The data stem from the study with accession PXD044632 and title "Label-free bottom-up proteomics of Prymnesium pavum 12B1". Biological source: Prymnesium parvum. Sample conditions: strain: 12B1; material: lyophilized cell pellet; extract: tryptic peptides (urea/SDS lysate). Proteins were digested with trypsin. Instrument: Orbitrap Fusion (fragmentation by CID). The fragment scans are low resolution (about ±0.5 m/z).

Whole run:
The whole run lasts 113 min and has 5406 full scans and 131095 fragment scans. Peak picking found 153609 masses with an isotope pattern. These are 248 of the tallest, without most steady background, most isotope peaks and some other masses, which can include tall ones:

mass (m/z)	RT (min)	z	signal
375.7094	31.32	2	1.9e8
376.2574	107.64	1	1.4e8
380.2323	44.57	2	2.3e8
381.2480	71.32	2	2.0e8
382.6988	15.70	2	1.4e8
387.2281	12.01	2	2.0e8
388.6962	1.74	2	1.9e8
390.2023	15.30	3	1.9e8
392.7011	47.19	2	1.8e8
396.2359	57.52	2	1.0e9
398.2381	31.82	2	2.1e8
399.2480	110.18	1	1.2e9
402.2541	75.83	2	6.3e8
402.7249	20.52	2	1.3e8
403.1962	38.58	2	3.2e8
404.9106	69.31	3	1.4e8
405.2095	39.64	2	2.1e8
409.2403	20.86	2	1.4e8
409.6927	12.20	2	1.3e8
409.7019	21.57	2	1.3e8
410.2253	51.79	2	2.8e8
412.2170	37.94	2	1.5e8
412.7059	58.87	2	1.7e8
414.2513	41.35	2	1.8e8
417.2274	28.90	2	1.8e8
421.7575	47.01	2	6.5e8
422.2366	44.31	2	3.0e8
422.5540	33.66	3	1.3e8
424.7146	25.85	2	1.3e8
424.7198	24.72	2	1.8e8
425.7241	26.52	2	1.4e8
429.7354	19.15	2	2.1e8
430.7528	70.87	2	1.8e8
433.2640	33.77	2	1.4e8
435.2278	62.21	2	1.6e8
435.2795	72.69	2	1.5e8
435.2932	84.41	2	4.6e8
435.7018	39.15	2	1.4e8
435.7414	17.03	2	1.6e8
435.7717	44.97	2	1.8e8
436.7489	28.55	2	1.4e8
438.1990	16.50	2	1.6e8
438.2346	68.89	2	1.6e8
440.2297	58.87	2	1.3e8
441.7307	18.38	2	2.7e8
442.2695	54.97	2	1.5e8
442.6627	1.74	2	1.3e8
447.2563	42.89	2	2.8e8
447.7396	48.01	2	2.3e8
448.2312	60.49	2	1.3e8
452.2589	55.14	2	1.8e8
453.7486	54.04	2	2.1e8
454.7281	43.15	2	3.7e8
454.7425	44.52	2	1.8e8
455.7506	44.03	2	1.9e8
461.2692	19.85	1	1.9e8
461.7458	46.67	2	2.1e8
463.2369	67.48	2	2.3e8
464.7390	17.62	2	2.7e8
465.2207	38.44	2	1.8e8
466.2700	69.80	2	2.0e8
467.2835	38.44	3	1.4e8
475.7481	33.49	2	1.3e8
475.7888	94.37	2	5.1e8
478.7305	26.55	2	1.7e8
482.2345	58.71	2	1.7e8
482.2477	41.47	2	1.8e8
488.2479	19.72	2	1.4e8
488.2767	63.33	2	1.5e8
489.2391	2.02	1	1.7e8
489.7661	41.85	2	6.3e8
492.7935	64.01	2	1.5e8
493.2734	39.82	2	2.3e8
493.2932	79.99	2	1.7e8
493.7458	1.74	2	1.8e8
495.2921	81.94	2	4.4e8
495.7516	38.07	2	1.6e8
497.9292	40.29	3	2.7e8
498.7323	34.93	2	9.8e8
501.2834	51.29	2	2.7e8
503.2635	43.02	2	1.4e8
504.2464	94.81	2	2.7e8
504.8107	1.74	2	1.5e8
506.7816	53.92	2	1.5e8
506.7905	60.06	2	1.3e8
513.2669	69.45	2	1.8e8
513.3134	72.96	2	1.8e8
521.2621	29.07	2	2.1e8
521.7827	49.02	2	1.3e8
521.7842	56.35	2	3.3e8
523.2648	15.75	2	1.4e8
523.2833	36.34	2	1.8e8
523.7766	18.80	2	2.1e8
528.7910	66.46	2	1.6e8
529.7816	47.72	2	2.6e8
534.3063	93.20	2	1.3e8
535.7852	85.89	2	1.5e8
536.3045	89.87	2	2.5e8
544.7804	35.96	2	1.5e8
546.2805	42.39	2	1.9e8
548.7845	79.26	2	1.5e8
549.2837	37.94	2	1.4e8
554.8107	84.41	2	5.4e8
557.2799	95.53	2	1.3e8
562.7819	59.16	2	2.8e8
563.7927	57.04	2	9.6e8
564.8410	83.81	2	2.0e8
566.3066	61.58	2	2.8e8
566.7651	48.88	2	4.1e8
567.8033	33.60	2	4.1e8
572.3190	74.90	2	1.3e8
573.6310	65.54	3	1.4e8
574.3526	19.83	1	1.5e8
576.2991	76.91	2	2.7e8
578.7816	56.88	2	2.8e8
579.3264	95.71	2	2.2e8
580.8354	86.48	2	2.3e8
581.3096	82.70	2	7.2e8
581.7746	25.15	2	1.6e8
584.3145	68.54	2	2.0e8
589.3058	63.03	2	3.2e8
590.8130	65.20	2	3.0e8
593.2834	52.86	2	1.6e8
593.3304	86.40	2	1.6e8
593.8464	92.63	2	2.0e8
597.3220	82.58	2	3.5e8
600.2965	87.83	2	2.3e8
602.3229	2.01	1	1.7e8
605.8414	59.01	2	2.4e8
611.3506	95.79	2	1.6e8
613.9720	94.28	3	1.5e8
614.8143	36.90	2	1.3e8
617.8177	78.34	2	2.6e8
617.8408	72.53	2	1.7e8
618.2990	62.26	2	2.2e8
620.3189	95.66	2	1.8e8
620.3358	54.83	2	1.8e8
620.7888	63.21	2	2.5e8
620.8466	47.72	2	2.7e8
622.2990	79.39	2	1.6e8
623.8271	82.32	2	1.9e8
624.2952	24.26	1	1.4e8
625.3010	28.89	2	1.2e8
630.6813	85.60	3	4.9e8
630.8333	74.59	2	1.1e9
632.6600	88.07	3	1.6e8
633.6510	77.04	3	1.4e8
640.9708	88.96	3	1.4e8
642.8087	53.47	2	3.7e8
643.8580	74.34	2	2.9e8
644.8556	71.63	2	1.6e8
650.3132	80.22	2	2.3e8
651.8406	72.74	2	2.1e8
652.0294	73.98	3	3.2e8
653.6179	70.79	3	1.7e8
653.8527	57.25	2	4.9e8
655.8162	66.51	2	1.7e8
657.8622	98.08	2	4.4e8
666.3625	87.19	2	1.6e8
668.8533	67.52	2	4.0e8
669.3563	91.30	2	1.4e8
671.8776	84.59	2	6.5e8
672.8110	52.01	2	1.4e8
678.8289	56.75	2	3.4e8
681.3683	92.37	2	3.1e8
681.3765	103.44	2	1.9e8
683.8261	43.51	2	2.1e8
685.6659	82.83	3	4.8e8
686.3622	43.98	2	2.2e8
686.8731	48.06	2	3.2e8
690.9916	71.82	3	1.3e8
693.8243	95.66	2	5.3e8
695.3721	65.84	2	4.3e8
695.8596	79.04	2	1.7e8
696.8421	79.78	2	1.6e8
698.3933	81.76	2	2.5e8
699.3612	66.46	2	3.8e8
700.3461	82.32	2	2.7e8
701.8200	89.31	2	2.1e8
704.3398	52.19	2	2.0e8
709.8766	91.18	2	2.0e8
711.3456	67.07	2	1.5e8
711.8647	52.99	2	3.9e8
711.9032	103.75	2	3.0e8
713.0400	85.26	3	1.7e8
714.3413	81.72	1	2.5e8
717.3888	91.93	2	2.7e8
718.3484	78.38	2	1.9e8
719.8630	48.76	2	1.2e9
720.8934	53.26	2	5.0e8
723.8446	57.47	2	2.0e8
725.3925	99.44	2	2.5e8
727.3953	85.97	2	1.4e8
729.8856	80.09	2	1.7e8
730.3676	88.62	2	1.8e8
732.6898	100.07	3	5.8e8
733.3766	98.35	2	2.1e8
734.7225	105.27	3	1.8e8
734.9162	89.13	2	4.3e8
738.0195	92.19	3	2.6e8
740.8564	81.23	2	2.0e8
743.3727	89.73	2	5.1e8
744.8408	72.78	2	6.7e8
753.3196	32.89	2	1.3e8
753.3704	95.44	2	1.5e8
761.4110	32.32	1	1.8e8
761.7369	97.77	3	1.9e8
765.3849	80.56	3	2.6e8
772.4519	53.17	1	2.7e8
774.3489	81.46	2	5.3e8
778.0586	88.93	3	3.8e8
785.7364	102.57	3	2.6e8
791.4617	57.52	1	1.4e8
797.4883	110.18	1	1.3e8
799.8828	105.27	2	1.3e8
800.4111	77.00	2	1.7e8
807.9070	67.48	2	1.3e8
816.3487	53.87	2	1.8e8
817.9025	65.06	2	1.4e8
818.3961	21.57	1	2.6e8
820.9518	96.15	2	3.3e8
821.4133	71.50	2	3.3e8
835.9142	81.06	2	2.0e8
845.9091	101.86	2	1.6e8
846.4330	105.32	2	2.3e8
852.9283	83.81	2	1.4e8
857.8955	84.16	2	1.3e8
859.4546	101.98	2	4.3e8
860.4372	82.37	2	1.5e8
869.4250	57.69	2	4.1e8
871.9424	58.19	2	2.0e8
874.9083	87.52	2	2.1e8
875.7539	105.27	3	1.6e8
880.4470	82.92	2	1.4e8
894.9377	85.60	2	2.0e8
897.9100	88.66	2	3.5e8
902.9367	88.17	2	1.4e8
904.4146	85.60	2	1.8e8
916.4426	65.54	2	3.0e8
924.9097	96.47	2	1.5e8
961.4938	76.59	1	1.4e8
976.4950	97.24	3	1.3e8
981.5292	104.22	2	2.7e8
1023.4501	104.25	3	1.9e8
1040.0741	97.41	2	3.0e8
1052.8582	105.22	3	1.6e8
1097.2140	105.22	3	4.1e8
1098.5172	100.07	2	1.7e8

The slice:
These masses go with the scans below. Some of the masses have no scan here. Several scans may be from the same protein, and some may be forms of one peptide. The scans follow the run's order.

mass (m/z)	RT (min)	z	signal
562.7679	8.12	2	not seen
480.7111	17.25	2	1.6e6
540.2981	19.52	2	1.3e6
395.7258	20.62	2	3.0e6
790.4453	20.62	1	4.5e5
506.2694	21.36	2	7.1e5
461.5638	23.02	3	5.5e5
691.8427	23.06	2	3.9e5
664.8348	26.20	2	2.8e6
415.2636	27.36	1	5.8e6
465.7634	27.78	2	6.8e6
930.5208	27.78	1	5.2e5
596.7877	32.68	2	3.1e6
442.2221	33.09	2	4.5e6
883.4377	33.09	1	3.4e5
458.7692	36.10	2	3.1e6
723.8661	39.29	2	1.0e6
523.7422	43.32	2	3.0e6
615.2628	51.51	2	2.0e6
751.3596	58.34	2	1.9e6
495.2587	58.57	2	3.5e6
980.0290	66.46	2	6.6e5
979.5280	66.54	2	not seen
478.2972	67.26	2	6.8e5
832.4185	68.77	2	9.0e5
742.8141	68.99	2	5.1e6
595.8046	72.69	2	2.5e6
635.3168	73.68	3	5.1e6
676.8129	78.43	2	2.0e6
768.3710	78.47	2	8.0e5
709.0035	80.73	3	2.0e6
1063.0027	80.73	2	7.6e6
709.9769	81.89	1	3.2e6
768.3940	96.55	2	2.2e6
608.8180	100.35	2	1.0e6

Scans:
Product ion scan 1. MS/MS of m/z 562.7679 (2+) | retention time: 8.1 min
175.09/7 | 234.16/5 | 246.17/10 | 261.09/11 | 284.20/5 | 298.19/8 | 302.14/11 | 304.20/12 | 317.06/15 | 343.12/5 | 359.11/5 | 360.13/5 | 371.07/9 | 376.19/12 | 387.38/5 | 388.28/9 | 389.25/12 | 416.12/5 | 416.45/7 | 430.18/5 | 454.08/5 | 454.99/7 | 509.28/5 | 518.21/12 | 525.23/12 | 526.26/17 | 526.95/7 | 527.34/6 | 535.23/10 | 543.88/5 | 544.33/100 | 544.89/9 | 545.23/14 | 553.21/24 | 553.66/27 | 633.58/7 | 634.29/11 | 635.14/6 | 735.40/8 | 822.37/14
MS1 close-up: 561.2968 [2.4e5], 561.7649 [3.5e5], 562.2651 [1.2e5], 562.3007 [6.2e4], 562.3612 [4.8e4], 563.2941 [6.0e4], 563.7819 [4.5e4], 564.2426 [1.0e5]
Peak annotations: no ion series assigned
Top hit: unknown

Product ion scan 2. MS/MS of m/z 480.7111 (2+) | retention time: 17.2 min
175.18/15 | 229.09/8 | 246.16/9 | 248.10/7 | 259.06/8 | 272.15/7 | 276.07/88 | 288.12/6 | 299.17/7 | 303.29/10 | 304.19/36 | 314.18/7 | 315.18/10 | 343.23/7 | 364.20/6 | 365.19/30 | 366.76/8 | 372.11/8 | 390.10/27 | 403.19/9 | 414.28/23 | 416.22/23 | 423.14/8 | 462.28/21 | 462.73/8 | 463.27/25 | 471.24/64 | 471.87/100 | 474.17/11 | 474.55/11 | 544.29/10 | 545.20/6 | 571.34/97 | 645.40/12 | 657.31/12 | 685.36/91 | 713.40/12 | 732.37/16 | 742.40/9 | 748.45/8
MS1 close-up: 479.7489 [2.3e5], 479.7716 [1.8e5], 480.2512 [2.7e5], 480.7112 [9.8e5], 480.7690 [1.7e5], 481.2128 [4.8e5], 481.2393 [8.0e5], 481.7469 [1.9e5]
Peak annotations: 175.18 is y1+ | 248.10 is a2+ | 259.06 is b2-NH3+ | 276.07 is b2+ | 304.19 is y2+ | 343.23 is y6++ | 372.11 is b3-H2O+ | 390.10 is b3+ | 403.19 is y3+ | 423.14 is y7++ | 471.87 is prec-H2O++ | 474.17 is y4+ | 571.34 is y5+ | 657.31 is b6+ | 685.36 is y6+
Top hit: DC(cam)NPAVER
Assignment confidence: almost certain, 99%
From: Phospholipid/glycerol acyltransferase domain-containing protein (AB1Y20_022172, A0AB34JFK2)

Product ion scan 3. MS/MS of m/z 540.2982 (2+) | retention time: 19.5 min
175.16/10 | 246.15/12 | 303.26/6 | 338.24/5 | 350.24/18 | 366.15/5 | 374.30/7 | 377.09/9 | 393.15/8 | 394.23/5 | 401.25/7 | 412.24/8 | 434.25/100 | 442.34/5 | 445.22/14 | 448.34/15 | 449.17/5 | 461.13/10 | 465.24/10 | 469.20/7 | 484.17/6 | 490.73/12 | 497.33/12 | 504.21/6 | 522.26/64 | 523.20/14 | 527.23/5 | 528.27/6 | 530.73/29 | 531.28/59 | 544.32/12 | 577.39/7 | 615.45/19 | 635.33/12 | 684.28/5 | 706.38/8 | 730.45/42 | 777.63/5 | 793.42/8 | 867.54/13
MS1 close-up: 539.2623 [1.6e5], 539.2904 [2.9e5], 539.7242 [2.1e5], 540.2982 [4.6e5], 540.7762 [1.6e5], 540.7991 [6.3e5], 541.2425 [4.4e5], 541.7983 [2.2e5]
Peak annotations: 175.16 is y1+ | 246.15 is y2+ | 303.26 is y3+ | 350.24 is b3+ | 374.30 is y4+ | 434.25 is y9++ | 445.22 is y5+ | 465.24 is b4+ | 490.73 is y10++ | 527.23 is y6-NH3+ | 531.28 is prec-H2O++ | 544.32 is y6+ | 615.45 is y7+ | 635.33 is b6+ | 706.38 is b7+ | 730.45 is y8+ | 867.54 is y9+
Top hit: VLHDAVAAGAR
Assignment confidence: almost certain, 99%
From: EF-hand domain-containing protein (AB1Y20_002671, A0AB34J9Q4)

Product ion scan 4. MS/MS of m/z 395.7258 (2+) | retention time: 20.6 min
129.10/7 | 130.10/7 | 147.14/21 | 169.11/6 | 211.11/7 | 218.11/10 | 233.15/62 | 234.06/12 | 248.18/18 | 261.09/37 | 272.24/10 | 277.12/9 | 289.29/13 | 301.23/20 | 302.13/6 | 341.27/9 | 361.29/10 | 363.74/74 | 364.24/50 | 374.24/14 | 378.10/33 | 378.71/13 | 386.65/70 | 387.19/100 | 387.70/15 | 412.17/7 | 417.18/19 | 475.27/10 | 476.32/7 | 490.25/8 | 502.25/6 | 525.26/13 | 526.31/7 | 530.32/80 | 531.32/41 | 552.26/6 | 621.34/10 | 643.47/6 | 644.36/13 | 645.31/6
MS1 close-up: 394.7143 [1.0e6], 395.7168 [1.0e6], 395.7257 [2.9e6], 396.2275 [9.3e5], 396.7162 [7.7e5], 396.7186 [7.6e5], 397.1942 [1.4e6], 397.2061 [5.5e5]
Peak annotations: 129.10 is y1-H2O+ | 147.14 is y1+ | 218.11 is y2+ | 233.15 is a2+ | 261.09 is b2+ | 374.24 is b3+ | 387.19 is prec-H2O++ | 417.18 is y5+ | 530.32 is y6+ | 643.47 is y7+ | 644.36 is b7+ | 645.31 is b7+ 13C
Top hit: M(ox)LLAAGAK
Assignment confidence: highly likely, 95%
From: Serine/threonine-protein kinase (AB1Y20_005222, A0AB34J6M3)

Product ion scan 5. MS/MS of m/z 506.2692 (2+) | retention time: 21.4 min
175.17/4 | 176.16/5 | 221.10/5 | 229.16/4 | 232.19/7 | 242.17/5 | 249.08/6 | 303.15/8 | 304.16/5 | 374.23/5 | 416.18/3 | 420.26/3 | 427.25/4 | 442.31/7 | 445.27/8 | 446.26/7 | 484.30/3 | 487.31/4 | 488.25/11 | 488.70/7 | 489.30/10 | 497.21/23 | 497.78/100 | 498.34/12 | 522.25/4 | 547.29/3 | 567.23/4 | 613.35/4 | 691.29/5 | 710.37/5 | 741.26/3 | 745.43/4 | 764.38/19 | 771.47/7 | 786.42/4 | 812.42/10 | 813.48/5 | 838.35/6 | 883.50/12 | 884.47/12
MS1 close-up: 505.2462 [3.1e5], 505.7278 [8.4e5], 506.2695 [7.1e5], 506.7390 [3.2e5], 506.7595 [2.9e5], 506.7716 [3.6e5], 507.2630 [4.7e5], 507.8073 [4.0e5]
Peak annotations: 175.17 is y1+ | 442.31 is y7++ | 497.21 is prec-H2O++ | 613.35 is y4+ | 741.26 is y5+ | 812.42 is y6+ | 813.48 is y6+ 13C | 883.50 is y7+
Top hit: KAAQQYFR
Assignment confidence: almost certain, 98%
From: Proteasome subunit alpha type (AB1Y20_021481, A0AB34JLN7)

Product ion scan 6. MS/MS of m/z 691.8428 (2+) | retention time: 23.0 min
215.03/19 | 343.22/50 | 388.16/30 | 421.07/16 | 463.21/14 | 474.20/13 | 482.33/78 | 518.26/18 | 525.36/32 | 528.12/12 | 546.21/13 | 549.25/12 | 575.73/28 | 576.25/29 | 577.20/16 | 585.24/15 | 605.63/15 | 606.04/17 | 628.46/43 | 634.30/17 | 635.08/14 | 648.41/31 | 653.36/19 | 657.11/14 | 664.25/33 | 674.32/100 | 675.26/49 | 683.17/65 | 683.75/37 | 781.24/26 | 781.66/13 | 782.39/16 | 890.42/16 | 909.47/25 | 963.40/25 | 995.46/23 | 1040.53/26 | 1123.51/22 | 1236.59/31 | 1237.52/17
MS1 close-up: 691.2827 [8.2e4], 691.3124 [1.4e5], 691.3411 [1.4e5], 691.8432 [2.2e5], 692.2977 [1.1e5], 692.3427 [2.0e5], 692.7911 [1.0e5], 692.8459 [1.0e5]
Peak annotations: 215.03 is b2+ | 343.22 is b3+ | 388.16 is y3+ | 474.20 is b4+ | 525.36 is y4+ | 585.24 is b5-NH3+ | 634.30 is y10++ | 653.36 is y5+ | 683.17 is prec-H2O++ | 683.75 is prec-NH3++ | 909.47 is y7+ | 995.46 is b8+ | 1040.53 is y8+ | 1123.51 is b9+ | 1236.59 is b10+ | 1237.52 is b10+ 13C
Top hit: DVQMQQQHQIK
Assignment confidence: almost certain, 99%
From: Uncharacterized protein (AB1Y20_013408, A0AB34IHM5)

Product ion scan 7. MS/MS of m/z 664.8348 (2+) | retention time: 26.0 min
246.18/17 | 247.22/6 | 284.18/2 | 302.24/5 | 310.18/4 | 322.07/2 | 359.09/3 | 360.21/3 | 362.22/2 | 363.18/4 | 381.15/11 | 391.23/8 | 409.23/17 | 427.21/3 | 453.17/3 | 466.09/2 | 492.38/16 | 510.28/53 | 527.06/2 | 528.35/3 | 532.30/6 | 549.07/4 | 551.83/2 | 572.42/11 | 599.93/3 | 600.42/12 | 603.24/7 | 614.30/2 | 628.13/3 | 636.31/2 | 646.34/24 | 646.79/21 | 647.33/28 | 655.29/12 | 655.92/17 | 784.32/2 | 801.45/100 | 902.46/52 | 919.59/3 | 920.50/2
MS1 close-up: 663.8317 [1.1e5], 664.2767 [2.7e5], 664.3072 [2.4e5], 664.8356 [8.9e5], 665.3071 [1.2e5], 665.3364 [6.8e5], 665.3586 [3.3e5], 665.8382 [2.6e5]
Peak annotations: 310.18 is b3-H2O+ | 409.23 is b4-H2O+ | 427.21 is b4+ | 492.38 is y9-H2O++ | 510.28 is b5-H2O+ | 528.35 is b5+ | 532.30 is y4+ | 551.83 is y10++ | 600.42 is y11++ | 603.24 is y5+ | 655.92 is prec-H2O++ | 784.32 is y7-NH3+ | 801.45 is y7+ | 902.46 is y8+
Top hit: EPTVTPTAEQQK
Assignment confidence: almost certain, 99%
From: EF-hand domain-containing protein (AB1Y20_002671, A0AB34J9Q4)

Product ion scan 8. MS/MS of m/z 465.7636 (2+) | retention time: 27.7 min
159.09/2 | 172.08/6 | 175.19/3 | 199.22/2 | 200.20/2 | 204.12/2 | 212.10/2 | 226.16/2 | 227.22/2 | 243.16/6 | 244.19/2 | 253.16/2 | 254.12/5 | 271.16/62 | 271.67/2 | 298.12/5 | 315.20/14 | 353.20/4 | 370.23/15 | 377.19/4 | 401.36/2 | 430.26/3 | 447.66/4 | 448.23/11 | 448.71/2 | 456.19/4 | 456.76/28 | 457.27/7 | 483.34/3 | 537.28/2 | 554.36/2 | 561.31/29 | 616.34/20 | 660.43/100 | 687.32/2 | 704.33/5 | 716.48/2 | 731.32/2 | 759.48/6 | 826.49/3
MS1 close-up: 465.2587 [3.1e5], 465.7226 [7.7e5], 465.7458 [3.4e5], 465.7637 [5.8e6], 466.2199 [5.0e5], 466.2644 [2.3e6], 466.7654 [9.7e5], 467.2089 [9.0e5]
Peak annotations: 172.08 is b2+ | 243.16 is a3+ | 253.16 is b3-H2O+ | 254.12 is b3-NH3+ | 271.16 is b3+ | 353.20 is b4-NH3+ | 370.23 is b4+ | 377.19 is y3+ | 430.26 is y4-H2O+ | 448.23 is y4+ | 456.76 is prec-H2O++ | 483.34 is b5+ | 537.28 is b6-NH3+ | 554.36 is b6+ | 561.31 is y5+ | 660.43 is y6+ | 759.48 is y7+
Top hit: NGVVIATEK
Assignment confidence: almost certain, 99%
From: Proteasome subunit alpha type (AB1Y20_021481, A0AB34JLN7)

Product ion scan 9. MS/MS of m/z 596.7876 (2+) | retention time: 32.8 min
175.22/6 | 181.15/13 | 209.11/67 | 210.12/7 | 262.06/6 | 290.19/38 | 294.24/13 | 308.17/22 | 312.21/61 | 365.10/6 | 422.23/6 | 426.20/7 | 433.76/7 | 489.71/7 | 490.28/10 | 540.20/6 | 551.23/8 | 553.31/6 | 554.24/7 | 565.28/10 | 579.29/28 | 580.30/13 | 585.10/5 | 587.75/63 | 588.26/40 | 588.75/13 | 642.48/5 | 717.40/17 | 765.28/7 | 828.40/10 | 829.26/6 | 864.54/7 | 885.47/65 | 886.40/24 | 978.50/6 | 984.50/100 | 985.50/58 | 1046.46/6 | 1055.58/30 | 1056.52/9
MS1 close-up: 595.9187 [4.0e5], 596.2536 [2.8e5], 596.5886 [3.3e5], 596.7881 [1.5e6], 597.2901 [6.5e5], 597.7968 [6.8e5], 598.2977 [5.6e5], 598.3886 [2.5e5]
Peak annotations: 181.15 is a2+ | 209.11 is b2+ | 290.19 is b3-H2O+ | 294.24 is y2+ | 308.17 is b3+ | 365.10 is b4+ | 551.23 is b6+ | 587.75 is prec-H2O++ | 642.48 is y6+ | 828.40 is y8+ | 829.26 is y8+ 13C | 885.47 is y9+ | 886.40 is y9+ 13C | 984.50 is y10+ | 985.50 is y10+ 13C | 1046.46 is b11+ | 1055.58 is y11+ | 1056.52 is y11+ 13C
Top hit: HAVGGEYGAGFK
Assignment confidence: almost certain, 99%
From: EF-hand domain-containing protein (AB1Y20_002671, A0AB34J9Q4)

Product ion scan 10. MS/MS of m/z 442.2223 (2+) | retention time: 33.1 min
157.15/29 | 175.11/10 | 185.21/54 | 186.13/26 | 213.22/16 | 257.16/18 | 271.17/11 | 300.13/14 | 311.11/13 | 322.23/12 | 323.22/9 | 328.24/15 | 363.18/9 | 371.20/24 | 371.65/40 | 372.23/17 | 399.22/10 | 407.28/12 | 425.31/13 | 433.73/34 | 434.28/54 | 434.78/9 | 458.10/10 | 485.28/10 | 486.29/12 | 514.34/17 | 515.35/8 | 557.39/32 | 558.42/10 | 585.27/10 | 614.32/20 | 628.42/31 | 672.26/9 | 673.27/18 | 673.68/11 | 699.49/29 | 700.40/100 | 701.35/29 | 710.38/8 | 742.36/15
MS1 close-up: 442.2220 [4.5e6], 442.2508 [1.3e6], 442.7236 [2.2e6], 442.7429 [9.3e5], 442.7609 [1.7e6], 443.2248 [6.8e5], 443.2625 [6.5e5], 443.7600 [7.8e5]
Peak annotations: 157.15 is y1-H2O+ | 175.11 is y1+ | 271.17 is b3+ | 322.23 is y2+ | 371.65 is y5++ | 399.22 is b4+ | 485.28 is y3+
Top hit: AAQQYFR
Assignment confidence: highly likely, 90%
From: Proteasome subunit alpha type (AB1Y20_021481, A0AB34JLN7)

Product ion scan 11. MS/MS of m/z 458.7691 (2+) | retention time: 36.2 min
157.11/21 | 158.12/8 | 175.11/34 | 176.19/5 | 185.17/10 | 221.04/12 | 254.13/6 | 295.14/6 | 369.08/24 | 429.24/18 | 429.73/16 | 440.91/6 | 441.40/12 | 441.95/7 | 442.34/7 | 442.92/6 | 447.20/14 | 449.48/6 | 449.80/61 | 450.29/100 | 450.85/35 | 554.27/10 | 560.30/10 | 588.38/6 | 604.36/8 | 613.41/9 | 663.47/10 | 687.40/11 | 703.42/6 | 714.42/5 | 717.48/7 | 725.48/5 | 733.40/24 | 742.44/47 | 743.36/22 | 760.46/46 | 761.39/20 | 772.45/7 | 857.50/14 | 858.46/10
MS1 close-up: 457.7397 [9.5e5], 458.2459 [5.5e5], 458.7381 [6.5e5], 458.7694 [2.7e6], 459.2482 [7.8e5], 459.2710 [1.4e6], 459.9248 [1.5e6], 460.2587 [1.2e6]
Peak annotations: 157.11 is y1-H2O+ | 175.11 is y1+ | 254.13 is b2+ | 449.80 is prec-H2O++ | 613.41 is b5+ | 663.47 is y5+ | 714.42 is a6+ | 725.48 is b6-NH3+ | 742.44 is b6+ | 743.36 is b6+ 13C | 760.46 is y6+ | 761.39 is y6+ 13C
Top hit: RPVLFER
Assignment confidence: almost certain, 99%
From: EF-hand domain-containing protein (AB1Y20_002671, A0AB34J9Q4)

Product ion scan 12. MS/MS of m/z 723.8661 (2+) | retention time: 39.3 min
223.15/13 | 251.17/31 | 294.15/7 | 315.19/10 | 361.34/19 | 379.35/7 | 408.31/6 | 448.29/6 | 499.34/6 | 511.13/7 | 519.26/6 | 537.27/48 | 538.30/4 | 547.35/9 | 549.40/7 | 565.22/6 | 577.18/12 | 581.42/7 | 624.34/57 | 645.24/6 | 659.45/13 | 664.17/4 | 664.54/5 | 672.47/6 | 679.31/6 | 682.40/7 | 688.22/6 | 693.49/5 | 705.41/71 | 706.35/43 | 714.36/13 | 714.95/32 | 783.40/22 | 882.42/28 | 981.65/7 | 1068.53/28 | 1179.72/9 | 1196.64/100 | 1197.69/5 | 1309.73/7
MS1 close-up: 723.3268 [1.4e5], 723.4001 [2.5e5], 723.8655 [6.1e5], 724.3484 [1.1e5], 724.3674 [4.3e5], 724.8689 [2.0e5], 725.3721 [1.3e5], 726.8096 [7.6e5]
Peak annotations: 223.15 is a2+ | 251.17 is b2+ | 361.34 is b3-H2O+ | 379.35 is b3+ | 448.29 is b4-H2O+ | 537.27 is a5+ | 547.35 is b5-H2O+ | 565.22 is b5+ | 581.42 is y4+ | 664.54 is b6+ | 682.40 is y5+ | 714.95 is prec-H2O++ | 783.40 is y6+ | 882.42 is y7+ | 981.65 is y8+ | 1068.53 is y9+ | 1179.72 is y10-NH3+ | 1196.64 is y10+ | 1197.69 is y10+ 13C | 1309.73 is y11+
Top hit: HIQSVVTTNYER
Assignment confidence: almost certain, 99%
From: Phospholipid/glycerol acyltransferase domain-containing protein (AB1Y20_022172, A0AB34JFK2)

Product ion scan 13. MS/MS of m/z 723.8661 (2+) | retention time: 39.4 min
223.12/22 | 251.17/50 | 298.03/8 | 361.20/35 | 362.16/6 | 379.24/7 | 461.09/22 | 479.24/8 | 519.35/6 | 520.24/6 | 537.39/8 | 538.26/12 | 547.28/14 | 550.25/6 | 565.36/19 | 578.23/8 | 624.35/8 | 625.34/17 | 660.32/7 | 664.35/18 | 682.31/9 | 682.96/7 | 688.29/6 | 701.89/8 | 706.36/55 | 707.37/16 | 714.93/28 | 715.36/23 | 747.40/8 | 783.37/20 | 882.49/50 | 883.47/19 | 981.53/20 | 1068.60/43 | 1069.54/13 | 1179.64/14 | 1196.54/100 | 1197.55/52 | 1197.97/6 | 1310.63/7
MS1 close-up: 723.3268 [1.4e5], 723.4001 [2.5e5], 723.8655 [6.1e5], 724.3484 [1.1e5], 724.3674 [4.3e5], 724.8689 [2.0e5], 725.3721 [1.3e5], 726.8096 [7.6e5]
The same precursor as scan 12 and at about the same time. Recurring here: that scan's b5+, b6+, y5+, y6+, y7+, y8+, y9+ and y10+.
Peak annotations: 223.12 is a2+ | 251.17 is b2+ | 361.20 is b3-H2O+ | 379.24 is b3+ | 537.39 is a5+ | 547.28 is b5-H2O+ | 565.36 is b5+ | 664.35 is b6+ | 682.31 is y5+ | 714.93 is prec-H2O++ | 747.40 is b7-H2O+ | 783.37 is y6+ | 882.49 is y7+ | 883.47 is y7+ 13C | 981.53 is y8+ | 1068.60 is y9+ | 1069.54 is y9+ 13C | 1179.64 is y10-NH3+ | 1196.54 is y10+ | 1197.55 is y10+ 13C
Top hit: HIQSVVTTNYER
Assignment confidence: almost certain, 99%
From: Phospholipid/glycerol acyltransferase domain-containing protein (AB1Y20_022172, A0AB34JFK2)

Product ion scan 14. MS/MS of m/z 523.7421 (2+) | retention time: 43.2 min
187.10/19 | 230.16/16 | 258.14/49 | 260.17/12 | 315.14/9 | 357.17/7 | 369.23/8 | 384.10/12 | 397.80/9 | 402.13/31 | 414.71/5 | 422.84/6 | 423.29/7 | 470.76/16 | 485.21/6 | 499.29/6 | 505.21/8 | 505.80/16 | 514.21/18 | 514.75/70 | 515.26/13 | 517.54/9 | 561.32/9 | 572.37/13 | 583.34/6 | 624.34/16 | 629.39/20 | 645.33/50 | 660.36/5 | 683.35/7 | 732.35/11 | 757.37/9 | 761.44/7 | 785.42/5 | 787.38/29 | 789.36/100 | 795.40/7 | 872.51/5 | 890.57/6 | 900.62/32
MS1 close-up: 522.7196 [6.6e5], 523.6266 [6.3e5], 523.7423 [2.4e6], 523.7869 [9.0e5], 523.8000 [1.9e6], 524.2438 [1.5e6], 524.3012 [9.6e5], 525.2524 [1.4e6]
Peak annotations: 230.16 is a2+ | 258.14 is b2+ | 315.14 is b3+ | 384.10 is b4-H2O+ | 402.13 is b4+ | 499.29 is b5+ | 514.75 is prec-H2O++ | 645.33 is y6+ | 732.35 is y7+ | 789.36 is y8+ | 872.51 is b9+
Top hit: AWGSPNGAMR
Assignment confidence: almost certain, 99%
From: EF-hand domain-containing protein (AB1Y20_002671, A0AB34J9Q4)

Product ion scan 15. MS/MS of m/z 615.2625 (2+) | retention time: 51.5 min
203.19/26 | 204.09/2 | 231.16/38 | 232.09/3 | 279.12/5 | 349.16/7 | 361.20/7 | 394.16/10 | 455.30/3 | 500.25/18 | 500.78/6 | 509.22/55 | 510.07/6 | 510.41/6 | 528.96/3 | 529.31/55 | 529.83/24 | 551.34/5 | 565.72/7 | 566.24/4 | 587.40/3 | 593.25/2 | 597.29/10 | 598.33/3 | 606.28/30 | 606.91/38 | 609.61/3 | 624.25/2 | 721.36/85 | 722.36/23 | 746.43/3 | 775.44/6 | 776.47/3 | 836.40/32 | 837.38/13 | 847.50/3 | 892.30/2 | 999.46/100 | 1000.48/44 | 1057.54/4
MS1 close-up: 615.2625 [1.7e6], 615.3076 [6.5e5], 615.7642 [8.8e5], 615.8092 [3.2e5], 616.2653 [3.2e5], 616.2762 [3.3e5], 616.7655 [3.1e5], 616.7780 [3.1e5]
Peak annotations: 203.19 is a2+ | 231.16 is b2+ | 361.20 is y6++ | 394.16 is b3+ | 500.25 is y8++ | 509.22 is b4+ or y4+ | 565.72 is y9++ | 624.25 is y5+ | 721.36 is y6+ | 722.36 is y6+ 13C | 836.40 is y7+ | 837.38 is y7+ 13C | 892.30 is b8+ | 999.46 is y8+ | 1000.48 is y8+ 13C
Top hit: VMYDPDGNYR
Assignment confidence: almost certain, 99%
From: CSC1/OSCA1-like cytosolic domain-containing protein (AB1Y20_003028, A0AB34JCF5)

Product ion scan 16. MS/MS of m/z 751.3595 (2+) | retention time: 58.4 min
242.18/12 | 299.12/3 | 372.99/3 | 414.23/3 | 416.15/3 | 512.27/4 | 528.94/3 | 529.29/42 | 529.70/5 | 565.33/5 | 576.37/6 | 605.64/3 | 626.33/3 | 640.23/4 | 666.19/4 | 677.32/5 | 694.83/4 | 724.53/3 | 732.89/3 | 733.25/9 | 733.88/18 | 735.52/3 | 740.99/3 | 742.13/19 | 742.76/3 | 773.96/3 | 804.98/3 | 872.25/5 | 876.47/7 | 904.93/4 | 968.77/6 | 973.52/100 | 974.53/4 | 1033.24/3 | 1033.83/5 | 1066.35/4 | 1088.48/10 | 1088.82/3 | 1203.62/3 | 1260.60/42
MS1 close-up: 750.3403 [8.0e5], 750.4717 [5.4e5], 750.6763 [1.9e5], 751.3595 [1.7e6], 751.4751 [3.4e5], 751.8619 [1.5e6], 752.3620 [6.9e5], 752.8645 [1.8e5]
Peak annotations: 242.18 is b2+ | 299.12 is b3+ | 414.23 is b4+ | 512.27 is b5-NH3+ | 529.29 is b5+ | 565.33 is y5+ | 626.33 is b6+ | 666.19 is y6+ | 694.83 is y13++ | 742.13 is prec-H2O++ | 876.47 is y8+ | 973.52 is y9+ | 974.53 is y9+ 13C | 1088.48 is y10+ | 1203.62 is y11+ | 1260.60 is y12+
Top hit: LQGDDPPLTESMAK
Assignment confidence: almost certain, 99%
From: CSC1/OSCA1-like cytosolic domain-containing protein (AB1Y20_003028, A0AB34JCF5)

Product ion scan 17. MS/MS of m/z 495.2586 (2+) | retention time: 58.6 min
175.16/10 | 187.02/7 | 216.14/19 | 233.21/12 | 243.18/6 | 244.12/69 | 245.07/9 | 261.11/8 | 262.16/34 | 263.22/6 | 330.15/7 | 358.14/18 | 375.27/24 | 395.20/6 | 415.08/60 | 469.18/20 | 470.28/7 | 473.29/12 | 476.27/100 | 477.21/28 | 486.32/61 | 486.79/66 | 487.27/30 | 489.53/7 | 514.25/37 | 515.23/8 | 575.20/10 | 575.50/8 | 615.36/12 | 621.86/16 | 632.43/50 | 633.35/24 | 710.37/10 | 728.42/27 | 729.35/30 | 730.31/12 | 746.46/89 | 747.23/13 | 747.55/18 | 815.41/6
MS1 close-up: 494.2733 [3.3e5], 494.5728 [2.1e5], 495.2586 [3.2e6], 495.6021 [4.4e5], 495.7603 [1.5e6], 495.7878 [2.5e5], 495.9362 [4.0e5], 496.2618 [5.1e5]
Peak annotations: 175.16 is y1+ | 216.14 is a2+ | 244.12 is b2+ | 262.16 is y2+ | 330.15 is a3+ | 358.14 is b3+ | 375.27 is y3+ | 415.08 is b4+ | 476.27 is y4+ | 477.21 is y4+ 13C | 486.32 is prec-H2O++ | 514.25 is b5+ | 515.23 is b5+ 13C | 575.50 is y5+ | 615.36 is b6+ or y6-NH3+ | 632.43 is y6+ | 633.35 is y6+ 13C | 710.37 is b7-H2O+ | 728.42 is b7+ | 746.46 is y7+ | 815.41 is b8+
Top hit: GWNGVTISR
Assignment confidence: almost certain, 99%
From: EF-hand domain-containing protein (AB1Y20_002671, A0AB34J9Q4)

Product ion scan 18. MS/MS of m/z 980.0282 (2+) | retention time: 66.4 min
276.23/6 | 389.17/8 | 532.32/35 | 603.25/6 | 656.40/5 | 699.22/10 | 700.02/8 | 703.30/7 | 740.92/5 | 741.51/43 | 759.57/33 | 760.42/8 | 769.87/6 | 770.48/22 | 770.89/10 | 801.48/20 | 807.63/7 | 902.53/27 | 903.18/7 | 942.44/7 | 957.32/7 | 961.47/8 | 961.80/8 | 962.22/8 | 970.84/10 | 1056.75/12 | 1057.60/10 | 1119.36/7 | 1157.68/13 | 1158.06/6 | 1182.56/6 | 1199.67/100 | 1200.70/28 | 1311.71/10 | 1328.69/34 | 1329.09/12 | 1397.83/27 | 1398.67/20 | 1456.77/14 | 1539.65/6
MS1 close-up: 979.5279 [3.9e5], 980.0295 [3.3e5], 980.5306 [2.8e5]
Peak annotations: 532.32 is y4+ | 603.25 is y5+ | 741.51 is b7-H2O+ | 759.57 is b7+ | 760.42 is b7+ 13C | 801.48 is y7+ | 902.53 is y8+ | 970.84 is prec-H2O++ | 1056.75 is b10+ | 1057.60 is b10+ 13C | 1157.68 is b11+ | 1182.56 is y11-NH3+ | 1199.67 is y11+ | 1200.70 is y11+ 13C | 1311.71 is y12-NH3+ | 1328.69 is y12+ | 1456.77 is y13+
Top hit: IGAIFKEPTVTPTAEQQK as its M+1 isotope
Assignment confidence: highly likely, 90%
From: EF-hand domain-containing protein (AB1Y20_002671, A0AB34J9Q4)

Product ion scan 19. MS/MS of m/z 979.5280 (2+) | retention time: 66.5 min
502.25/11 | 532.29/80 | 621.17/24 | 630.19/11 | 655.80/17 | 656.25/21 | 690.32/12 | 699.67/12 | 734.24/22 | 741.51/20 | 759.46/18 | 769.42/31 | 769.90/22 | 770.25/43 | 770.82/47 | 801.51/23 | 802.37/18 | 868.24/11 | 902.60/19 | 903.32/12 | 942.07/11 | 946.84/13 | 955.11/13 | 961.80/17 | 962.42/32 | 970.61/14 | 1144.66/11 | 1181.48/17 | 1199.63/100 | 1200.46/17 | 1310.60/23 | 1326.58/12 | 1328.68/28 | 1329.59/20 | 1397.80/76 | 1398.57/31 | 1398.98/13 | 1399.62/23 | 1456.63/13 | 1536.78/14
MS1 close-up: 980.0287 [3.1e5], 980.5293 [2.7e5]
Relative to scan 7, this peptide measures about 629.39 Da heavier. Recurring here: scan 7's y4+, y7+ and y8+.
Peak annotations: 502.25 is b5+ | 532.29 is y4+ | 655.80 is y12-H2O++ | 741.51 is b7-H2O+ | 759.46 is b7+ | 801.51 is y7+ | 902.60 is y8+ | 970.61 is prec-H2O++ | 1199.63 is y11+ | 1200.46 is y11+ 13C | 1310.60 is y12-H2O+ | 1328.68 is y12+ | 1329.59 is y12+ 13C | 1456.63 is y13+
Top hit: IGAIFKEPTVTPTAEQQK
Assignment confidence: highly likely, 90%
From: EF-hand domain-containing protein (AB1Y20_002671, A0AB34J9Q4)

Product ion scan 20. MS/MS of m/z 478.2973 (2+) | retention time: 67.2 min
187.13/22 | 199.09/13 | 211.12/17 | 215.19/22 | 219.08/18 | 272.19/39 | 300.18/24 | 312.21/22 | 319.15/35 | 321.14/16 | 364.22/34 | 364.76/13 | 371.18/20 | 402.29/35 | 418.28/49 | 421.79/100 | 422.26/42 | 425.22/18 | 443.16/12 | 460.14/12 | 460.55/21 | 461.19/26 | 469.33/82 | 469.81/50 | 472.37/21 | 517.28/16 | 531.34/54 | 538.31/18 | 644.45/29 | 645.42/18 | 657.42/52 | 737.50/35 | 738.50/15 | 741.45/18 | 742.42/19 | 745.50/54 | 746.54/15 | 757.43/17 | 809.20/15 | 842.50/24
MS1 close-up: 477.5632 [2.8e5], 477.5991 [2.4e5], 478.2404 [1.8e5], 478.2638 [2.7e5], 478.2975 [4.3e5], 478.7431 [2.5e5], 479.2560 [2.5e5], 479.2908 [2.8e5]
Peak annotations: 211.12 is b2+ | 215.19 is y2-NH3+ | 312.21 is b3+ | 319.15 is y3+ | 418.28 is y4+ | 421.79 is y8++ | 425.22 is b4+ | 469.33 is prec-H2O++ | 531.34 is y5+ | 538.31 is b5+ | 644.45 is y6+ | 745.50 is y7+ | 746.54 is y7+ 13C | 842.50 is y8+
Top hit: IPTLIVSGR
Assignment confidence: almost certain, 99%
From: AB hydrolase-1 domain-containing protein (AB1Y20_013156, A0AB34IJU8)

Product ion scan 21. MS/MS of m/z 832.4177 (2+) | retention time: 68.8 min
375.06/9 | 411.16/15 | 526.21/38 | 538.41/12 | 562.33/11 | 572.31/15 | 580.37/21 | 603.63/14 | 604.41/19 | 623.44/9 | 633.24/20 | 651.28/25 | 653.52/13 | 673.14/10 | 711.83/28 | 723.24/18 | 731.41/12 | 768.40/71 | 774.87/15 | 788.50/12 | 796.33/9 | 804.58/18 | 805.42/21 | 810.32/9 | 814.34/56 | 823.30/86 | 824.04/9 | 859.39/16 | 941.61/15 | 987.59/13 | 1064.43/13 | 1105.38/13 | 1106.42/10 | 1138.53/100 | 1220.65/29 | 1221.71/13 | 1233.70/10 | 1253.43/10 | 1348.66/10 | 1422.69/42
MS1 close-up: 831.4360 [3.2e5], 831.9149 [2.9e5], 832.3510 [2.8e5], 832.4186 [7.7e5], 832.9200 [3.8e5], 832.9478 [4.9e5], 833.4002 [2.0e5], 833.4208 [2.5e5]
Peak annotations: 572.31 is a5+ | 711.83 is y12++ | 723.24 is y6+ | 768.40 is y13++ | 823.30 is prec-H2O++ | 941.61 is b8+ | 1064.43 is y9+ | 1422.69 is y12+
Top hit: KLPTC(cam)LIDETSMQK
Assignment confidence: highly likely, 90%
From: Proteasome subunit alpha type (AB1Y20_021481, A0AB34JLN7)

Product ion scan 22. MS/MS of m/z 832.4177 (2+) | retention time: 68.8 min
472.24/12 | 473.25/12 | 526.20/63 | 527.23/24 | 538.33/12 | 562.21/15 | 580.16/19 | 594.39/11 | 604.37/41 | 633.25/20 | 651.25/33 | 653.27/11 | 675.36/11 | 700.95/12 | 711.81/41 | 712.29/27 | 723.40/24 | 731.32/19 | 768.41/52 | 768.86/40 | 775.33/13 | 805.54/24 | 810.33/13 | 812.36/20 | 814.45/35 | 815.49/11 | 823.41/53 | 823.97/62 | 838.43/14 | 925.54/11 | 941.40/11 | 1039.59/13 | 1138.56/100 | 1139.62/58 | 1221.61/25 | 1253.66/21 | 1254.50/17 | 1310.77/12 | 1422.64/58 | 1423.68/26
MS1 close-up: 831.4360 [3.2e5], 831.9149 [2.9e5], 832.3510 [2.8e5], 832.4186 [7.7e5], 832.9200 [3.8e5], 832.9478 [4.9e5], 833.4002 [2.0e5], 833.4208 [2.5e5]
The same precursor as scan 21 and at about the same time. Shared peaks include that scan's b8+, y6+, y12+, y12++ and y13++.
Peak annotations: 594.39 is y5+ | 711.81 is y12++ | 723.40 is y6+ | 768.41 is y13++ | 823.41 is prec-H2O++ | 838.43 is y7+ | 941.40 is b8+ | 1422.64 is y12+ | 1423.68 is y12+ 13C
Top hit: KLPTC(cam)LIDETSMQK
Assignment confidence: highly likely, 90%
From: Proteasome subunit alpha type (AB1Y20_021481, A0AB34JLN7)

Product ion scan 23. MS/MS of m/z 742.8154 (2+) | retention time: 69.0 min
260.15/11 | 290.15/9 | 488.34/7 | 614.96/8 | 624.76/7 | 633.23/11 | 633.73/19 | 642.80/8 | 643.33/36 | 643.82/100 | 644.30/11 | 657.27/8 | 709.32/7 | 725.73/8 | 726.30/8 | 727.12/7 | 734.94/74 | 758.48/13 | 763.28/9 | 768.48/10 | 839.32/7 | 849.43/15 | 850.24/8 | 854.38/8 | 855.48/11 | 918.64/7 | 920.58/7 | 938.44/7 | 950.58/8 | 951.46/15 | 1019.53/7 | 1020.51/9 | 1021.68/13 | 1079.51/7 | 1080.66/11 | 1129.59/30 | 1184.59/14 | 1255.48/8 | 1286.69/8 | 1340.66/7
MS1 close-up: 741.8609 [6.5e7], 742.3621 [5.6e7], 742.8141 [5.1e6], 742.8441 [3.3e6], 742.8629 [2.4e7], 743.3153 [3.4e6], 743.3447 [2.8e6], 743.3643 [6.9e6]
Peak annotations: no ion series assigned
Top hit: unassigned

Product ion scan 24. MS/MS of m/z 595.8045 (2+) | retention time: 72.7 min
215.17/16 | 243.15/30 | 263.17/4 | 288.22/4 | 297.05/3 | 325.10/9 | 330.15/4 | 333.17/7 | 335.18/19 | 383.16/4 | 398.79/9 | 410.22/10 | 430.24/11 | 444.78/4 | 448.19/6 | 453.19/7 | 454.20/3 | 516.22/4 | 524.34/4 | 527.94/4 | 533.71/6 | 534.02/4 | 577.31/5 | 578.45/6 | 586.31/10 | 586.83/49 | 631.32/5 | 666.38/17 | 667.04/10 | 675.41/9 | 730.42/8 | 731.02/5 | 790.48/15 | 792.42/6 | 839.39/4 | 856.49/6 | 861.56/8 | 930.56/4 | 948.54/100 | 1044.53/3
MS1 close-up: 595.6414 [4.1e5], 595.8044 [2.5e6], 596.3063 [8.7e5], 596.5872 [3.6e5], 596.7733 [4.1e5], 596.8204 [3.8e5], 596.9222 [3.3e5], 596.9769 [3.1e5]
Peak annotations: 215.17 is a2+ | 243.15 is b2+ | 330.15 is b3+ | 335.18 is y3+ | 383.16 is b4-H2O+ | 430.24 is y4-H2O+ | 448.19 is y4+ | 516.22 is b5+ | 586.83 is prec-H2O++ | 675.41 is y6+ | 790.48 is y7+ | 839.39 is b8-NH3+ | 856.49 is b8+ | 861.56 is y8+ | 930.56 is y9-H2O+ | 948.54 is y9+ | 1044.53 is b10+
Top hit: LESADNLIGMK
Assignment confidence: almost certain, 99%
From: CSC1/OSCA1-like cytosolic domain-containing protein (AB1Y20_003028, A0AB34JCF5)

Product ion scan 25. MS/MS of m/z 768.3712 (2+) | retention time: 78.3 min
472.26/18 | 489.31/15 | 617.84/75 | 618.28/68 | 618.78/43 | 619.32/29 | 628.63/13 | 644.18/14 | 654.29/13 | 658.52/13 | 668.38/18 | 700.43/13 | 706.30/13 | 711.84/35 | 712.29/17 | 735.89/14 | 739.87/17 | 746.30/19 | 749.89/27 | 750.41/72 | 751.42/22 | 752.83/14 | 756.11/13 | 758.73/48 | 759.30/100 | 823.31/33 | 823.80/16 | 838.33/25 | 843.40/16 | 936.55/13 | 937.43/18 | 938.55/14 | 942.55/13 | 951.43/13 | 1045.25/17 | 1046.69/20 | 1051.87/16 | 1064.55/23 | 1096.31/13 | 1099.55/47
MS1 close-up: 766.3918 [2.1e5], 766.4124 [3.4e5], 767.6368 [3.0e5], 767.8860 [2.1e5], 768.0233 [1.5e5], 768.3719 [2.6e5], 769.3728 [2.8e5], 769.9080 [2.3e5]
Peak annotations: 472.26 is b4+ | 706.30 is y6-NH3+ | 711.84 is y12++ | 759.30 is prec-H2O++ | 838.33 is y7+ | 942.55 is b8+ | 951.43 is y8+ | 1064.55 is y9+
Top hit: LPTC(cam)LIDETSMQK
Assignment confidence: highly likely, 90%
From: Proteasome subunit alpha type (AB1Y20_021481, A0AB34JLN7)

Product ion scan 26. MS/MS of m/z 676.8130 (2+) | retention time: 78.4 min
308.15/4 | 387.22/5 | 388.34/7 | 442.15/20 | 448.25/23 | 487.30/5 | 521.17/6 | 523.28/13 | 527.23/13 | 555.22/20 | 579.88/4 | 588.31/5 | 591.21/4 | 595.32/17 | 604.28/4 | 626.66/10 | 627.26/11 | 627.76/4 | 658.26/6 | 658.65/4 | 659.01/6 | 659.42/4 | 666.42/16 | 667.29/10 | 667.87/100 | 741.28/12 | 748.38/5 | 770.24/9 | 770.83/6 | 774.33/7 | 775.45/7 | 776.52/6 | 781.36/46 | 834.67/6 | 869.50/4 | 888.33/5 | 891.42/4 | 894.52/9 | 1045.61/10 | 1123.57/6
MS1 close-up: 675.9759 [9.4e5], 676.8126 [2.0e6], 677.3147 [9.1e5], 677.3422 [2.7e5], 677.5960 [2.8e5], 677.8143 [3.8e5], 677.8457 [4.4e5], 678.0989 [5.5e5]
Peak annotations: 442.15 is b4-NH3+ | 448.25 is y3+ | 555.22 is b5-NH3+ | 595.32 is y4+ | 666.42 is y5+ | 667.87 is prec-H2O++ | 741.28 is b7-NH3+ | 781.36 is y6+ | 888.33 is b8-NH3+ | 894.52 is y7+ | 1123.57 is y9+
Top hit: QTNDIDAFC(cam)LR
Assignment confidence: almost certain, 99%
From: CSC1/OSCA1-like cytosolic domain-containing protein (AB1Y20_003028, A0AB34JCF5)

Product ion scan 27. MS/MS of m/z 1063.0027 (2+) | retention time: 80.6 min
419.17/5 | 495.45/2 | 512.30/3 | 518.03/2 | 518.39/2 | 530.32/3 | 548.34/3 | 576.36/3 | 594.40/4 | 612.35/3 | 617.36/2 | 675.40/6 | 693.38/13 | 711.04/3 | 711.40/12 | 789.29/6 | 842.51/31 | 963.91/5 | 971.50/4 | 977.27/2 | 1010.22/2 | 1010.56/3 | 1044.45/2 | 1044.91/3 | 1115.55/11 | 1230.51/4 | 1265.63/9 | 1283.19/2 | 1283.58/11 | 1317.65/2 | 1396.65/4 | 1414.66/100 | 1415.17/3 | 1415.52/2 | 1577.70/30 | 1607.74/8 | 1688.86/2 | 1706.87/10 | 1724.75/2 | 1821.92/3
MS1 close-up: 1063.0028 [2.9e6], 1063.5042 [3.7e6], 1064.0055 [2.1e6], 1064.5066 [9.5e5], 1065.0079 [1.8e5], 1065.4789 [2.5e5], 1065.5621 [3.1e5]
Peak annotations: 419.17 is y3+ | 518.39 is y4+ | 530.32 is b5-H2O+ | 548.34 is b5+ | 617.36 is y5+ | 693.38 is b6-H2O+ | 711.40 is b6+ | 789.29 is y14++ | 842.51 is y7+ | 963.91 is y17++ | 971.50 is y8+ | 1010.56 is b9+ | 1115.55 is y10+ | 1230.51 is y11+ | 1265.63 is b12-H2O+ | 1283.58 is b12+ | 1317.65 is y12+ | 1396.65 is y13-H2O+ | 1414.66 is y13+ | 1577.70 is y14+ | 1607.74 is b15+ | 1688.86 is b16-H2O+ | 1706.87 is b16+ | 1724.75 is y15+ | 1821.92 is b17+
Top hit: VVTTFYPSDGSEPQVVDER
Assignment confidence: almost certain, 99%
From: EF-hand domain-containing protein (AB1Y20_002671, A0AB34J9Q4)

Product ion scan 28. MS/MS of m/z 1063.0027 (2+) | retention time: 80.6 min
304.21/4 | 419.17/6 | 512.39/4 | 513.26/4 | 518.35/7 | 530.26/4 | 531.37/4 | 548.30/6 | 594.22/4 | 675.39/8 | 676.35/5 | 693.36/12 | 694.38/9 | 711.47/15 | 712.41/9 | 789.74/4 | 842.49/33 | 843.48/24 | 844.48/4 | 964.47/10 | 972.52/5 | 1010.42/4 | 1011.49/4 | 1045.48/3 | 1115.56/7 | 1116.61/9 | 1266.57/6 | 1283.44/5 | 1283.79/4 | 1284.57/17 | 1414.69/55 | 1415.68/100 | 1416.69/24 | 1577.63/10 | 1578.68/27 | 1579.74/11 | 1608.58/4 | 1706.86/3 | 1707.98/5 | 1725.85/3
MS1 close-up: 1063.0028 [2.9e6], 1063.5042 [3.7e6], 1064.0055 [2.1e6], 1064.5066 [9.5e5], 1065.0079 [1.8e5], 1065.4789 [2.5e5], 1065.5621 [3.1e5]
Same precursor as scan 27 and at about the same time. The peaks in common include that scan's b12+, b16+, y3+, y4+, y7+, y10+, y13+ and y14+.
Peak annotations: 304.21 is y2+ | 419.17 is y3+ | 518.35 is y4+ | 531.37 is b5-NH3+ | 548.30 is b5+ | 693.36 is b6-H2O+ | 711.47 is b6+ | 712.41 is b6+ 13C | 842.49 is y7+ | 1010.42 is b9+ | 1115.56 is y10+ | 1266.57 is b12-NH3+ | 1283.79 is b12+ | 1414.69 is y13+ | 1577.63 is y14+ | 1706.86 is b16+
Top hit: VVTTFYPSDGSEPQVVDER
Assignment confidence: highly likely, 90%
From: EF-hand domain-containing protein (AB1Y20_002671, A0AB34J9Q4)

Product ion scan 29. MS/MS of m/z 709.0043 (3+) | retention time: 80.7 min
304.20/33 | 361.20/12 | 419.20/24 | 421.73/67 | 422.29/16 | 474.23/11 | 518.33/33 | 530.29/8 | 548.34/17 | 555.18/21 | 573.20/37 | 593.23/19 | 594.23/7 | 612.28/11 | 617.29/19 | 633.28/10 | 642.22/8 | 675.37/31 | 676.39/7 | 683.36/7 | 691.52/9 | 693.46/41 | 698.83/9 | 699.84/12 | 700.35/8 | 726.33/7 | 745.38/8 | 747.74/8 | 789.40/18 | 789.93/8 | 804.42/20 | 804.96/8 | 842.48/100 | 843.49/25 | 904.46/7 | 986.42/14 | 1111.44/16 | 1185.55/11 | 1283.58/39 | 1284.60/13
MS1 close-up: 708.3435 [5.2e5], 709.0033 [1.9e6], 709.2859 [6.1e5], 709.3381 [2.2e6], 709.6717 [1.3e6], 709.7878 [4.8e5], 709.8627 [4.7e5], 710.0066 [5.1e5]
The same neutral mass as scan 27, in a different charge state and at about the same time. The peaks in common include scan 27's b5+, b12+, y3+, y4+, y5+, y7+ and y14++.
Peak annotations: 304.20 is y2+ | 419.20 is y3+ | 421.73 is y7++ | 518.33 is y4+ | 548.34 is b5+ | 617.29 is y5+ | 633.28 is b12-H2O++ | 642.22 is b12++ | 683.36 is a6+ | 693.46 is b6-H2O+ | 698.83 is y13-H2O++ | 745.38 is y6+ | 789.40 is y14++ | 804.42 is b15++ | 842.48 is y7+ | 843.49 is y7+ 13C | 904.46 is y16-H2O++ | 1283.58 is b12+ | 1284.60 is b12+ 13C
Top hit: VVTTFYPSDGSEPQVVDER
Assignment confidence: highly likely, 90%
From: EF-hand domain-containing protein (AB1Y20_002671, A0AB34J9Q4)

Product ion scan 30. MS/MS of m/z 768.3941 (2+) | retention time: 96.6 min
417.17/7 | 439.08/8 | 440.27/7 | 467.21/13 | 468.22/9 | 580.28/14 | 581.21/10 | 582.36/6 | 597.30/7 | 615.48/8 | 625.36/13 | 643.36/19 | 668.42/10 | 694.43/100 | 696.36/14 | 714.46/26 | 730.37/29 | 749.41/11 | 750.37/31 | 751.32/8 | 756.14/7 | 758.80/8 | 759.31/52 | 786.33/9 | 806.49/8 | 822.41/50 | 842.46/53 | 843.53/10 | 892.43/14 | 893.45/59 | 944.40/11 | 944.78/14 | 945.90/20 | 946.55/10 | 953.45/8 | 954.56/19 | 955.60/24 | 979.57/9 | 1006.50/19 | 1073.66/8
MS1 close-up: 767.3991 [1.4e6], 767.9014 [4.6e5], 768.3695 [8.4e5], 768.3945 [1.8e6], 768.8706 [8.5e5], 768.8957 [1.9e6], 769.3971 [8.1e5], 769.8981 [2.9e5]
Peak annotations: 417.17 is b4+ | 580.28 is y5-NH3+ | 597.30 is y5+ | 615.48 is a6+ | 625.36 is b6-H2O+ | 643.36 is b6+ | 668.42 is y12++ | 694.43 is y6+ | 696.36 is b7-H2O+ | 714.46 is b7+ | 759.31 is prec-H2O++ | 822.41 is y7+ | 842.46 is b8+ | 843.53 is b8+ 13C | 893.45 is y8+ | 1006.50 is y9+
Top hit: VTTDLLAQPFSMGR
Assignment confidence: almost certain, 99%
From: Phospholipid/glycerol acyltransferase domain-containing protein (AB1Y20_022172, A0AB34JFK2)

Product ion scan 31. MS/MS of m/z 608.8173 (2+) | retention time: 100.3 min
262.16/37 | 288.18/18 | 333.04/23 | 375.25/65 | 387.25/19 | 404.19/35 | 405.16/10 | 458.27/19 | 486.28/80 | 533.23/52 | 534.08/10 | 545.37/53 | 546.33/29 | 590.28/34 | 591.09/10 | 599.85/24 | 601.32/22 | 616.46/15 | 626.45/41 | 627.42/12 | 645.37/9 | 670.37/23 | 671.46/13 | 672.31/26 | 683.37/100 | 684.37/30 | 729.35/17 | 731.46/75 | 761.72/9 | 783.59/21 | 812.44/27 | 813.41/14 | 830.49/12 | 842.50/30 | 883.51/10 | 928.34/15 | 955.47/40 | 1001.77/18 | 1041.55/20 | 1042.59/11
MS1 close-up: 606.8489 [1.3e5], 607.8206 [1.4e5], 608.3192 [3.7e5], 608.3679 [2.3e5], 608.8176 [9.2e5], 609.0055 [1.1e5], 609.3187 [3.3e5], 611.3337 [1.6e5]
Peak annotations: 262.16 is y2+ | 375.25 is y3+ | 387.25 is b3+ | 458.27 is a4+ | 486.28 is b4+ | 545.37 is y5+ | 599.85 is prec-H2O++ | 601.32 is b5+ | 616.46 is y6+ | 672.31 is b6+ | 729.35 is b7+ | 731.46 is y7+ | 830.49 is y8+ | 842.50 is b8+ | 955.47 is b9+ | 1042.59 is b10+
Top hit: (pyro)-QQFVDAGLLSR
Assignment confidence: almost certain, 99%
From: EF-hand domain-containing protein (AB1Y20_002671, A0AB34J9Q4)

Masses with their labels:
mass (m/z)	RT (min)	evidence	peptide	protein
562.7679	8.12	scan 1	unknown	-
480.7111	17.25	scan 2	DC(cam)NPAVER	Phospholipid/glycerol acyltransferase domain-containing protein (A0AB34JFK2)
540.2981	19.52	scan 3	VLHDAVAAGAR	EF-hand domain-containing protein (A0AB34J9Q4)
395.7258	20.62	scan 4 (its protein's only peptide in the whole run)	M(ox)LLAAGAK	Serine/threonine-protein kinase (A0AB34J6M3) (rests on one peptide)
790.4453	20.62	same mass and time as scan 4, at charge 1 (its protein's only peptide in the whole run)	M(ox)LLAAGAK	Serine/threonine-protein kinase (A0AB34J6M3) (rests on one peptide)
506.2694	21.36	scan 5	KAAQQYFR	Proteasome subunit alpha type (A0AB34JLN7)
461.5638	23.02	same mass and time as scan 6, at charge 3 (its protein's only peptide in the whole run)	DVQMQQQHQIK	Uncharacterized protein (A0AB34IHM5) (rests on one peptide)
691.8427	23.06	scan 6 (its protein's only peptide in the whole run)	DVQMQQQHQIK	Uncharacterized protein (A0AB34IHM5) (rests on one peptide)
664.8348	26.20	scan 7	EPTVTPTAEQQK	EF-hand domain-containing protein (A0AB34J9Q4)
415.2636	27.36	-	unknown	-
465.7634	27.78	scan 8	NGVVIATEK	Proteasome subunit alpha type (A0AB34JLN7)
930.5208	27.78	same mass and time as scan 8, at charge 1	NGVVIATEK	Proteasome subunit alpha type (A0AB34JLN7)
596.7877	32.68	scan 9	HAVGGEYGAGFK	EF-hand domain-containing protein (A0AB34J9Q4)
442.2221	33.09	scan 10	AAQQYFR	Proteasome subunit alpha type (A0AB34JLN7)
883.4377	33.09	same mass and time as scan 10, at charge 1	AAQQYFR	Proteasome subunit alpha type (A0AB34JLN7)
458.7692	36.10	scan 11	RPVLFER	EF-hand domain-containing protein (A0AB34J9Q4)
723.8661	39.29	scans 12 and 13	HIQSVVTTNYER	Phospholipid/glycerol acyltransferase domain-containing protein (A0AB34JFK2)
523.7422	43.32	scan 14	AWGSPNGAMR	EF-hand domain-containing protein (A0AB34J9Q4)
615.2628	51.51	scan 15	VMYDPDGNYR	CSC1/OSCA1-like cytosolic domain-containing protein (A0AB34JCF5)
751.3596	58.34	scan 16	LQGDDPPLTESMAK	CSC1/OSCA1-like cytosolic domain-containing protein (A0AB34JCF5)
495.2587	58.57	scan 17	GWNGVTISR	EF-hand domain-containing protein (A0AB34J9Q4)
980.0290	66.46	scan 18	IGAIFKEPTVTPTAEQQK as its M+1 isotope	EF-hand domain-containing protein (A0AB34J9Q4)
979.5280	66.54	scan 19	IGAIFKEPTVTPTAEQQK	EF-hand domain-containing protein (A0AB34J9Q4)
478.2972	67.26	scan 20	IPTLIVSGR	AB hydrolase-1 domain-containing protein (A0AB34IJU8)
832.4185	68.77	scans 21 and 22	KLPTC(cam)LIDETSMQK	Proteasome subunit alpha type (A0AB34JLN7)
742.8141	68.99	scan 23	unknown	-
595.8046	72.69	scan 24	LESADNLIGMK	CSC1/OSCA1-like cytosolic domain-containing protein (A0AB34JCF5)
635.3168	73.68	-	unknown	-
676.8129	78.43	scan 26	QTNDIDAFC(cam)LR	CSC1/OSCA1-like cytosolic domain-containing protein (A0AB34JCF5)
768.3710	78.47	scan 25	LPTC(cam)LIDETSMQK	Proteasome subunit alpha type (A0AB34JLN7)
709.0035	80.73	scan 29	VVTTFYPSDGSEPQVVDER	EF-hand domain-containing protein (A0AB34J9Q4)
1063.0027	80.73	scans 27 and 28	VVTTFYPSDGSEPQVVDER	EF-hand domain-containing protein (A0AB34J9Q4)
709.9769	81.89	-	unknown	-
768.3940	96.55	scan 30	VTTDLLAQPFSMGR	Phospholipid/glycerol acyltransferase domain-containing protein (A0AB34JFK2)
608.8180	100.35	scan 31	(pyro)-QQFVDAGLLSR	EF-hand domain-containing protein (A0AB34J9Q4)

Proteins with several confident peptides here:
- Scans 2, 12, 13 and 30: 3 peptides of Phospholipid/glycerol acyltransferase domain-containing protein (AB1Y20_022172, A0AB34JFK2). These scans cover residues 211-224, 367-374 and 384-395 of its 402 residues.
- Scans 3, 7, 9, 11, 14, 17, 18, 19, 27, 28, 29 and 31: 9 peptides of EF-hand domain-containing protein (AB1Y20_002671, A0AB34J9Q4). These scans cover residues 57-85, 92-101, 103-111, 125-143, 150-168 and 234-244 of its 467 residues.
- Scans 5, 8, 10, 21, 22 and 25: 5 peptides of Proteasome subunit alpha type (AB1Y20_021481, A0AB34JLN7). These scans cover residues 42-64 and 92-99 of its 235 residues.
- Scans 15, 16, 24 and 26: 4 peptides of CSC1/OSCA1-like cytosolic domain-containing protein (AB1Y20_003028, A0AB34JCF5). These scans cover residues 66-75, 350-363, 446-456 and 820-830 of its 866 residues.